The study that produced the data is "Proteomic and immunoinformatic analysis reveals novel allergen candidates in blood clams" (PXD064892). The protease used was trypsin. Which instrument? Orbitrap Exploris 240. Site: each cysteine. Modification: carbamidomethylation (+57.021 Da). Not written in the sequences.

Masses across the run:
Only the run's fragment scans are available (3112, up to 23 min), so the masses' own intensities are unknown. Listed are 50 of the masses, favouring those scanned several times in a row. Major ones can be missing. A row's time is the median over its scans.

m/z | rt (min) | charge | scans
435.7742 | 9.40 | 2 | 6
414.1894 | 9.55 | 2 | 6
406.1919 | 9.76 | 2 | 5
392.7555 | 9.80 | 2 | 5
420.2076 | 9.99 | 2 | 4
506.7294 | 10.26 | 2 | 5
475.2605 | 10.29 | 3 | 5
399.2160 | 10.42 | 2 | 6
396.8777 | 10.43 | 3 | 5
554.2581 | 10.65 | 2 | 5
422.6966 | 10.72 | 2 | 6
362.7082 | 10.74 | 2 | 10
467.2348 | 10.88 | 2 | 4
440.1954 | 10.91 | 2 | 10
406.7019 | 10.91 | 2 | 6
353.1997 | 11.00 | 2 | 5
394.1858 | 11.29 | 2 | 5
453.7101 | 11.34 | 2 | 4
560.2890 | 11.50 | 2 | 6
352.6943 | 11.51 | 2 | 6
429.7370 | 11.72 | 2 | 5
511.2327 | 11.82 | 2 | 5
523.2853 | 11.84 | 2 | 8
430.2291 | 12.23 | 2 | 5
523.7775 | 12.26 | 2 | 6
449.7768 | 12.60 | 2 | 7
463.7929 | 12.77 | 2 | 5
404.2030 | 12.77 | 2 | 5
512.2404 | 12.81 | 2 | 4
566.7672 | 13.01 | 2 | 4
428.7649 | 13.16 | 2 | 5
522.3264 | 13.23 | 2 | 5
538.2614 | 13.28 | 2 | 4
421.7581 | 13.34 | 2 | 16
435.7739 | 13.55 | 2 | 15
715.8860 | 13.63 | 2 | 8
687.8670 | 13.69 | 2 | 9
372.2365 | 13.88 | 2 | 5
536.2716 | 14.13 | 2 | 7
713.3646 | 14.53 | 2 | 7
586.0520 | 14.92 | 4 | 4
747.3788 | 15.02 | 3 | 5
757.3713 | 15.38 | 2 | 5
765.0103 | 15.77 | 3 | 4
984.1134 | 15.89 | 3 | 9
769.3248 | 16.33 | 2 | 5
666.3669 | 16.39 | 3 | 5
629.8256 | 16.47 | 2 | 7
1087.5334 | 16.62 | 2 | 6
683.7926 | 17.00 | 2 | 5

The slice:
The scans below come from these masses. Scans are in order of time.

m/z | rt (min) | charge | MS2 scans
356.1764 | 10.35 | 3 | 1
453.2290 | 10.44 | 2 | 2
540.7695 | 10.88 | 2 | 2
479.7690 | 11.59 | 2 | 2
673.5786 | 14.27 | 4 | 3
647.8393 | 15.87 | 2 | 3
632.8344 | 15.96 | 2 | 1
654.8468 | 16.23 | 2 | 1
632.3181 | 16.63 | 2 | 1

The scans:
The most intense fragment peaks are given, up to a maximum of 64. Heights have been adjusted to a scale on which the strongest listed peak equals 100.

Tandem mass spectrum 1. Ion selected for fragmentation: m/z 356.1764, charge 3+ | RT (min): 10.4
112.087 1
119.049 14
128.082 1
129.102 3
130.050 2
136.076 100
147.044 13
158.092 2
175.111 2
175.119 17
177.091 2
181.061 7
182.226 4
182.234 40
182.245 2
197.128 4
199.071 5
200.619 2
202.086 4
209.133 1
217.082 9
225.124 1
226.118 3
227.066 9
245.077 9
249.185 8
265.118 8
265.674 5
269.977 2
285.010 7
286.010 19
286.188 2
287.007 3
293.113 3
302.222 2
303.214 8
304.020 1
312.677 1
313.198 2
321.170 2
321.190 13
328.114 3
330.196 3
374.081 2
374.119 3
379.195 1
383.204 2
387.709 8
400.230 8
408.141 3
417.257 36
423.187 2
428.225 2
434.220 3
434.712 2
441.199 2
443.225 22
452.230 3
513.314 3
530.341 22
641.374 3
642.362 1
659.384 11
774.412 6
Proposed sequence: YEDEINKR (0.99)
Fragment ions:
112.087 1 imm(R-17)
119.049 14 ?
128.082 1 ?
129.102 3 ?
130.050 2 ?
136.076 100 imm(Y)
147.044 13 ?
158.092 2 y1-17
175.111 2 ?
175.119 17 y1
177.091 2 ?
181.061 7 ?
182.226 4 ?
182.234 40 ?
182.245 2 ?
197.128 4 ?
199.071 5 ?
200.619 2 y3-17^2+
202.086 4 ?
209.133 1 y3^2+
217.082 9 int(ED-28)
225.124 1 ?
226.118 3 ?
227.066 9 int(ED-18)
245.077 9 int(ED)
249.185 8 ?
265.118 8 a2
265.674 5 y4^2+
269.977 2 ?
285.010 7 ?
286.010 19 ?
286.188 2 y2-17
287.007 3 ?
293.113 3 b2
302.222 2 ?
303.214 8 y2
304.020 1 ?
312.677 1 ?
313.198 2 ?
321.170 2 ?
321.190 13 y5-18^2+
328.114 3 ?
330.196 3 y5^2+
374.081 2 ?
374.119 3 int(EDE)
379.195 1 y6-17^2+
383.204 2 ?
387.709 8 y6^2+
400.230 8 y3-17
408.141 3 b3
417.257 36 y3
423.187 2 ?
428.225 2 ?
434.220 3 ?
434.712 2 ?
441.199 2 ?
443.225 22 y7-18^2+
452.230 3 y7^2+
513.314 3 y4-17
530.341 22 y4
641.374 3 y5-18
642.362 1 y5-17
659.384 11 y5
774.412 6 y6

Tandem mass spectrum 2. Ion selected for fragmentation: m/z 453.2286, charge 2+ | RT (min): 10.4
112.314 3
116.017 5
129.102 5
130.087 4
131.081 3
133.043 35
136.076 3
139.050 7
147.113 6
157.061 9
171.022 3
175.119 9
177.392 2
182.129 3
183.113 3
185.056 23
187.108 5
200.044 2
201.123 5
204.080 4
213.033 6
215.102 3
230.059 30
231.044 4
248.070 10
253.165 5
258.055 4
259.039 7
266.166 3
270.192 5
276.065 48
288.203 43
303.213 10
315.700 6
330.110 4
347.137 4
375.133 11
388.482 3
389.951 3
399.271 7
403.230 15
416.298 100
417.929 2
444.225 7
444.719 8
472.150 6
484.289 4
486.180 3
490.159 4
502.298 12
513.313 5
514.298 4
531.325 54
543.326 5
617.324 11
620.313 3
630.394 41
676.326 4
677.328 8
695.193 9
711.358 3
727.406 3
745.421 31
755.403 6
Proposed sequence: CDVDIRK (0.90)
Fragment ions:
112.314 3 ?
116.017 5 ?
129.102 5 y1-18
130.087 4 y1-17
131.081 3 ?
133.043 35 a1
136.076 3 ?
139.050 7 ?
147.113 6 y1
157.061 9 ?
171.022 3 ?
175.119 9 ?
177.392 2 ?
182.129 3 ?
183.113 3 ?
185.056 23 ?
187.108 5 int(DV-28)
200.044 2 ?
201.123 5 ?
204.080 4 ?
213.033 6 ?
215.102 3 int(DV)
230.059 30 ?
231.044 4 ?
248.070 10 a2
253.165 5 ?
258.055 4 b2-18
259.039 7 ?
266.166 3 y4^2+
270.192 5 int(IR)
276.065 48 b2
288.203 43 ?
303.213 10 y2
315.700 6 y5^2+
330.110 4 ?
347.137 4 a3
375.133 11 b3
388.482 3 ?
389.951 3 ?
399.271 7 y3-17
403.230 15 ?
416.298 100 y3
417.929 2 ?
444.225 7 precursor-18^2+
444.719 8 precursor-17^2+
472.150 6 b4-18
484.289 4 int(VDIR)
486.180 3 ?
490.159 4 b4
502.298 12 ?
513.313 5 y4-18
514.298 4 y4-17
531.325 54 y4
543.326 5 ?
617.324 11 ?
620.313 3 ?
630.394 41 y5
676.326 4 ?
677.328 8 ?
695.193 9 ?
711.358 3 ?
727.406 3 y6-18
745.421 31 y6
755.403 6 ?

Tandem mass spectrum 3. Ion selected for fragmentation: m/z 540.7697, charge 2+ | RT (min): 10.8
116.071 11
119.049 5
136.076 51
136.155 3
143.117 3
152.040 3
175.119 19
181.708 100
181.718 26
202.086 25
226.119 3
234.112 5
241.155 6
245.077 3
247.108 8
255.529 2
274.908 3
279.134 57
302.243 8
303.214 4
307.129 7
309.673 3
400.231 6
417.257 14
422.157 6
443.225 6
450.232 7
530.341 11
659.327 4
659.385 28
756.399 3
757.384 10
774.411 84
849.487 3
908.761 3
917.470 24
Relative to scan 1, the neutral mass is about 14.02 Da heavier. Shared peaks include that scan's y1, y2, y3, y4, y5 and y6. Shifted by that mass: scan 1's b2 to 307.129, b3 to 422.157.
Proposed sequence: YE[+14.0157]DEINKR (0.90)
Fragment ions:
116.071 11 ?
119.049 5 ?
136.076 51 imm(Y)
136.155 3 ?
143.117 3 ?
152.040 3 ?
175.119 19 y1
181.708 100 ?
181.718 26 ?
202.086 25 ?
226.119 3 ?
234.112 5 ?
241.155 6 ?
245.077 3 int(DE)
247.108 8 ?
255.529 2 ?
274.908 3 ?
279.134 57 a2
302.243 8 ?
303.214 4 y2
307.129 7 b2
309.673 3 ?
400.231 6 y3-17
417.257 14 y3
422.157 6 b3
443.225 6 ?
450.232 7 y7-18^2+
530.341 11 y4
659.327 4 ?
659.385 28 y5
756.399 3 y6-18
757.384 10 y6-17
774.411 84 y6
849.487 3 ?
908.761 3 ?
917.470 24 y7

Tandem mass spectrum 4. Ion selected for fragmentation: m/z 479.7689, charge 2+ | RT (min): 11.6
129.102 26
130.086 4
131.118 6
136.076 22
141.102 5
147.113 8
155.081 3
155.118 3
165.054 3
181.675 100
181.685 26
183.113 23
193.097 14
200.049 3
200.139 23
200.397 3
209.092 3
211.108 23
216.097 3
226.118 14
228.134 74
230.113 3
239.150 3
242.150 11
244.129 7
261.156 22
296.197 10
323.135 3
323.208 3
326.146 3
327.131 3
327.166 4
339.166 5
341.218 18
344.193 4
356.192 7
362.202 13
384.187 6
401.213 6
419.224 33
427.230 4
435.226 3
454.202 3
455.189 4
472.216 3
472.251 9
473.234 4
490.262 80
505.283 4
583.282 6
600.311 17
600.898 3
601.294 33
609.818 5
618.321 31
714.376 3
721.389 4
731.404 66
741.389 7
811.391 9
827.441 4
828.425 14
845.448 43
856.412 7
Proposed sequence: unassigned

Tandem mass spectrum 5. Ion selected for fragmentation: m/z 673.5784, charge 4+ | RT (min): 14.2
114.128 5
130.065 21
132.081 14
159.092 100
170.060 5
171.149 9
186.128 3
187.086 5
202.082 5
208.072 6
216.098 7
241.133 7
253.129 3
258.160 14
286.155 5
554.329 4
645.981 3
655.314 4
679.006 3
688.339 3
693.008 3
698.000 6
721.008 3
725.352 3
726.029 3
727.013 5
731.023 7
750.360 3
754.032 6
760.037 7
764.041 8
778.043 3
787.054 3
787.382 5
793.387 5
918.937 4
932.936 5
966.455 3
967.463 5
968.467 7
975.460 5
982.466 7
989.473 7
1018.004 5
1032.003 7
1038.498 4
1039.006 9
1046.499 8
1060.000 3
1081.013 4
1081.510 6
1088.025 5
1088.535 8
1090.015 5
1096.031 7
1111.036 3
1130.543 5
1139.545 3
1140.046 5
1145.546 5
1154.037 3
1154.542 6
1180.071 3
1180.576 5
Proposed sequence: no confident match

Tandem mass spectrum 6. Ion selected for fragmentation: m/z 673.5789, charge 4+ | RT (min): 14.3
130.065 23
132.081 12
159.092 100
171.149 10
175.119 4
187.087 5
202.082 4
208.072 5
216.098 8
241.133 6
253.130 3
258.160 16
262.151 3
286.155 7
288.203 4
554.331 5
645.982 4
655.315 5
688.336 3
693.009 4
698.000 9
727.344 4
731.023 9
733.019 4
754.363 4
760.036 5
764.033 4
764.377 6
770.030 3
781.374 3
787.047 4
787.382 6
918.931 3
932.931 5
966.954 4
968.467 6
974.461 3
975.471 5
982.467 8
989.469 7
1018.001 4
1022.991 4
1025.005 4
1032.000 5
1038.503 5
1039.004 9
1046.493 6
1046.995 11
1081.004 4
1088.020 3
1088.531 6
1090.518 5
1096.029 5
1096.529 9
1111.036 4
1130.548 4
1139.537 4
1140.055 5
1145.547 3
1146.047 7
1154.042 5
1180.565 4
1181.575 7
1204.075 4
Proposed sequence: none found

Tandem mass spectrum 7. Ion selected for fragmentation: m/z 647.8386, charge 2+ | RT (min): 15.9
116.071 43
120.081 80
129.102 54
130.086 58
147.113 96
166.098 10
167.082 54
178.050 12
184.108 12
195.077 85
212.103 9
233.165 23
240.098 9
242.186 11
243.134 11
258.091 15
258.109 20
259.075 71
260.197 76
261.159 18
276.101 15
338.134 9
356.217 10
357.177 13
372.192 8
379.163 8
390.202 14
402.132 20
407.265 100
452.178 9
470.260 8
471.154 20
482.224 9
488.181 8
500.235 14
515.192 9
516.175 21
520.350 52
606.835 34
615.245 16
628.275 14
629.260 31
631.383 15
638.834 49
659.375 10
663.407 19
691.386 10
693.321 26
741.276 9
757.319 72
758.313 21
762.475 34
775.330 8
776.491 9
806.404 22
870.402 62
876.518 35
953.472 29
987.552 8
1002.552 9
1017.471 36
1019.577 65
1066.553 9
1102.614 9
Proposed sequence: QM[+15.9949]E[+14.0157]NIELFLK (0.90)
Fragment ions:
116.071 43 ?
120.081 80 imm(F)
129.102 54 y1-18
130.086 58 y1-17
147.113 96 y1
166.098 10 ?
167.082 54 ?
178.050 12 ?
184.108 12 ?
195.077 85 ?
212.103 9 b2-64
233.165 23 int(LF-28)
240.098 9 int(E[+14.0157]N-18)
242.186 11 y2-18
243.134 11 int(IE)
258.091 15 b2-18
258.109 20 int(E[+14.0157]N)
259.075 71 b2-17
260.197 76 y2
261.159 18 int(LF)
276.101 15 b2
338.134 9 ?
356.217 10 int(IEL)
357.177 13 int(NIE)
372.192 8 int(ELF-18)
379.163 8 ?
390.202 14 int(ELF)
402.132 20 b3-17
407.265 100 y3
452.178 9 ?
470.260 8 int(NIEL)
471.154 20 ?
482.224 9 ?
488.181 8 ?
500.235 14 int(E[+14.0157]NIE)
515.192 9 b4-18
516.175 21 b4-17
520.350 52 y4
606.835 34 ?
615.245 16 ?
628.275 14 b5-18
629.260 31 b5-17
631.383 15 y5-18
638.834 49 precursor-18^2+
659.375 10 ?
663.407 19 ?
691.386 10 ?
693.321 26 ?
741.276 9 ?
757.319 72 b6-18
758.313 21 ?
762.475 34 y6
775.330 8 b6
776.491 9 ?
806.404 22 ?
870.402 62 b7-18
876.518 35 y7
953.472 29 ?
987.552 8 ?
1002.552 9 y8-17
1017.471 36 b8-18
1019.577 65 y8
1066.553 9 ?
1102.614 9 y9-64

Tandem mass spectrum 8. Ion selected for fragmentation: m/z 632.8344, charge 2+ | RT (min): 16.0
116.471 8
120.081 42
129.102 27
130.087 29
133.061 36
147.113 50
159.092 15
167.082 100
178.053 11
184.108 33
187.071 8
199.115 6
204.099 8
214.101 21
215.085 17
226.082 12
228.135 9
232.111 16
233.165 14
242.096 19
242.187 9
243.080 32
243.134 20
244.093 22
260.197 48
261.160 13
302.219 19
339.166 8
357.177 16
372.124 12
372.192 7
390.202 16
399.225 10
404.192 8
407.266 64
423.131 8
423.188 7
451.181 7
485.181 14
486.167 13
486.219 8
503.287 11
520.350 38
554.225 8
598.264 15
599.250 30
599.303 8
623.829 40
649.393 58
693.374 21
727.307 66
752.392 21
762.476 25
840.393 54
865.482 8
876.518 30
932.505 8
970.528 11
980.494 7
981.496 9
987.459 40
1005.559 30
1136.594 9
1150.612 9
Compared with scan 7, the neutral mass is about 30.01 Da lighter. Shared peaks include scan 7's y1, y2, y3, y4, y6 and y7.
Proposed sequence: QMENIELFLK (0.99)
Fragment ions:
116.471 8 ?
120.081 42 imm(F)
129.102 27 y1-18
130.087 29 y1-17
133.061 36 ?
147.113 50 y1
159.092 15 ?
167.082 100 ?
178.053 11 ?
184.108 33 ?
187.071 8 ?
199.115 6 ?
204.099 8 ?
214.101 21 ?
215.085 17 ?
226.082 12 int(EN-18)
228.135 9 int(NI)
232.111 16 a2
233.165 14 int(LF-28)
242.096 19 b2-18
242.187 9 y2-18
243.080 32 b2-17
243.134 20 int(IE)
244.093 22 int(EN)
260.197 48 y2
261.160 13 int(LF)
302.219 19 ?
339.166 8 int(ENI-18)
357.177 16 int(ENI)
372.124 12 b3-17
372.192 7 int(ELF-18)
390.202 16 int(ELF)
399.225 10 ?
404.192 8 ?
407.266 64 y3
423.131 8 ?
423.188 7 ?
451.181 7 ?
485.181 14 b4-18
486.167 13 b4-17
486.219 8 int(ENIE)
503.287 11 y8^2+
520.350 38 y4
554.225 8 ?
598.264 15 b5-18
599.250 30 b5-17
599.303 8 ?
623.829 40 precursor-18^2+
649.393 58 y5
693.374 21 ?
727.307 66 b6-18
752.392 21 ?
762.476 25 y6
840.393 54 b7-18
865.482 8 ?
876.518 30 y7
932.505 8 ?
970.528 11 ?
980.494 7 ?
981.496 9 ?
987.459 40 b8-18
1005.559 30 y8
1136.594 9 y9
1150.612 9 ?

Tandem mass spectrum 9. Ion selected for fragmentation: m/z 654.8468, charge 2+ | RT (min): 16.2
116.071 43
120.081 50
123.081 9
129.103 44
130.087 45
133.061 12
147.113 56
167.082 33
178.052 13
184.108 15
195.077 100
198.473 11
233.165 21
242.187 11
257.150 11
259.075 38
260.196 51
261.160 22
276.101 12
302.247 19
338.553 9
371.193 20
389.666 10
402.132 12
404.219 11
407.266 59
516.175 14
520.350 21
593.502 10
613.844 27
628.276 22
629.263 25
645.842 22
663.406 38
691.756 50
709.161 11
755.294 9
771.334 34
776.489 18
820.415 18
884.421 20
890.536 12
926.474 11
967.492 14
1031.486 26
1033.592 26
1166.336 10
Relative to scan 7, this peptide measures about 14.02 Da heavier. The peaks in common include that scan's b2, y1, y2, y3 and y4. Shifted by that mass: that scan's y6 to 776.489, y7 to 890.536, y8 to 1033.592.
Proposed sequence: QM[+15.9949]E[+14.0157]NIE[+14.0157]LFLK (0.90)
Fragment ions:
116.071 43 ?
120.081 50 imm(F)
123.081 9 ?
129.103 44 y1-18
130.087 45 y1-17
133.061 12 ?
147.113 56 y1
167.082 33 ?
178.052 13 ?
184.108 15 ?
195.077 100 ?
198.473 11 ?
233.165 21 int(LF-28)
242.187 11 y2-18
257.150 11 int(IE[+14.0157])
259.075 38 b2-17
260.196 51 y2
261.160 22 int(LF)
276.101 12 b2
302.247 19 ?
338.553 9 ?
371.193 20 int(E[+14.0157]NI)
389.666 10 ?
402.132 12 b3-17
404.219 11 int(E[+14.0157]LF)
407.266 59 y3
516.175 14 b4-17
520.350 21 y4
593.502 10 ?
613.844 27 ?
628.276 22 b5-18
629.263 25 b5-17
645.842 22 precursor-18^2+
663.406 38 y5
691.756 50 ?
709.161 11 ?
755.294 9 ?
771.334 34 b6-18
776.489 18 y6
820.415 18 ?
884.421 20 b7-18
890.536 12 y7
926.474 11 ?
967.492 14 ?
1031.486 26 b8-18
1033.592 26 y8
1166.336 10 ?

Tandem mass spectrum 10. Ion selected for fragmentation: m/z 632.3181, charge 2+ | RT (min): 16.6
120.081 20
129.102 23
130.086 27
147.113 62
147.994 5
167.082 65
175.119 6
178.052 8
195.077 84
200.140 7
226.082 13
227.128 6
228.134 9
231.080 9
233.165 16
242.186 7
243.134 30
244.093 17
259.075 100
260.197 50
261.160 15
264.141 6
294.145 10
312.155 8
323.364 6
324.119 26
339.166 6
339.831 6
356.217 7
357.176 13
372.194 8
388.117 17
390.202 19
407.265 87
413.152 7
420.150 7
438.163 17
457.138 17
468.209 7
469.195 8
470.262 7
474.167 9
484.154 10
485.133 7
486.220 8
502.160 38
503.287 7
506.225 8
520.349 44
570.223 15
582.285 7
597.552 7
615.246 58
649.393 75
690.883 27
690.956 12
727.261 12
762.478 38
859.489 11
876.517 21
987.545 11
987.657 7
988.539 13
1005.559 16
Against scan 8, this peptide measures about 1.03 Da lighter. The peaks in common include scan 8's y2, y3, y4, y5, y6, y7, y8 and y8^2+.
Proposed sequence: [-17.0265]-QM[+15.9949]ENIELFLK (0.99)
Fragment ions:
120.081 20 imm(F)
129.102 23 y1-18
130.086 27 y1-17
147.113 62 y1
147.994 5 ?
167.082 65 ?
175.119 6 ?
178.052 8 ?
195.077 84 b2-64
200.140 7 int(NI-28)
226.082 13 int(EN-18)
227.128 6 ?
228.134 9 int(NI)
231.080 9 a2
233.165 16 int(LF-28)
242.186 7 y2-18
243.134 30 int(IE)
244.093 17 int(EN)
259.075 100 b2
260.197 50 y2
261.160 15 int(LF)
264.141 6 ?
294.145 10 ?
312.155 8 ?
323.364 6 ?
324.119 26 b3-64
339.166 6 int(ENI-18)
339.831 6 ?
356.217 7 int(IEL)
357.176 13 int(ENI)
372.194 8 int(ELF-18)
388.117 17 b3
390.202 19 int(ELF)
407.265 87 y3
413.152 7 ?
420.150 7 ?
438.163 17 b4-64
457.138 17 ?
468.209 7 ?
469.195 8 ?
470.262 7 int(NIEL)
474.167 9 a4
484.154 10 b4-18
485.133 7 b4-17
486.220 8 int(ENIE)
502.160 38 b4
503.287 7 y8^2+
506.225 8 ?
520.349 44 y4
570.223 15 ?
582.285 7 ?
597.552 7 ?
615.246 58 b5
649.393 75 y5
690.883 27 ?
690.956 12 ?
727.261 12 b6-17
762.478 38 y6
859.489 11 y7-17
876.517 21 y7
987.545 11 y8-18
987.657 7 ?
988.539 13 y8-17
1005.559 16 y8

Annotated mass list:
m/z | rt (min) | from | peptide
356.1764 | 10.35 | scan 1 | YEDEINKR
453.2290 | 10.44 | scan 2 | CDVDIRK
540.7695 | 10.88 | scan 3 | YE[+14.0157]DEINKR
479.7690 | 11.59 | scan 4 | not assigned
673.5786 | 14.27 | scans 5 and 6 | not assigned
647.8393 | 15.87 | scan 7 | QM[+15.9949]E[+14.0157]NIELFLK
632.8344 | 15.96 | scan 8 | QMENIELFLK
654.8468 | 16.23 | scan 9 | QM[+15.9949]E[+14.0157]NIE[+14.0157]LFLK
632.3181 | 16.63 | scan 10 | [-17.0265]-QM[+15.9949]ENIELFLK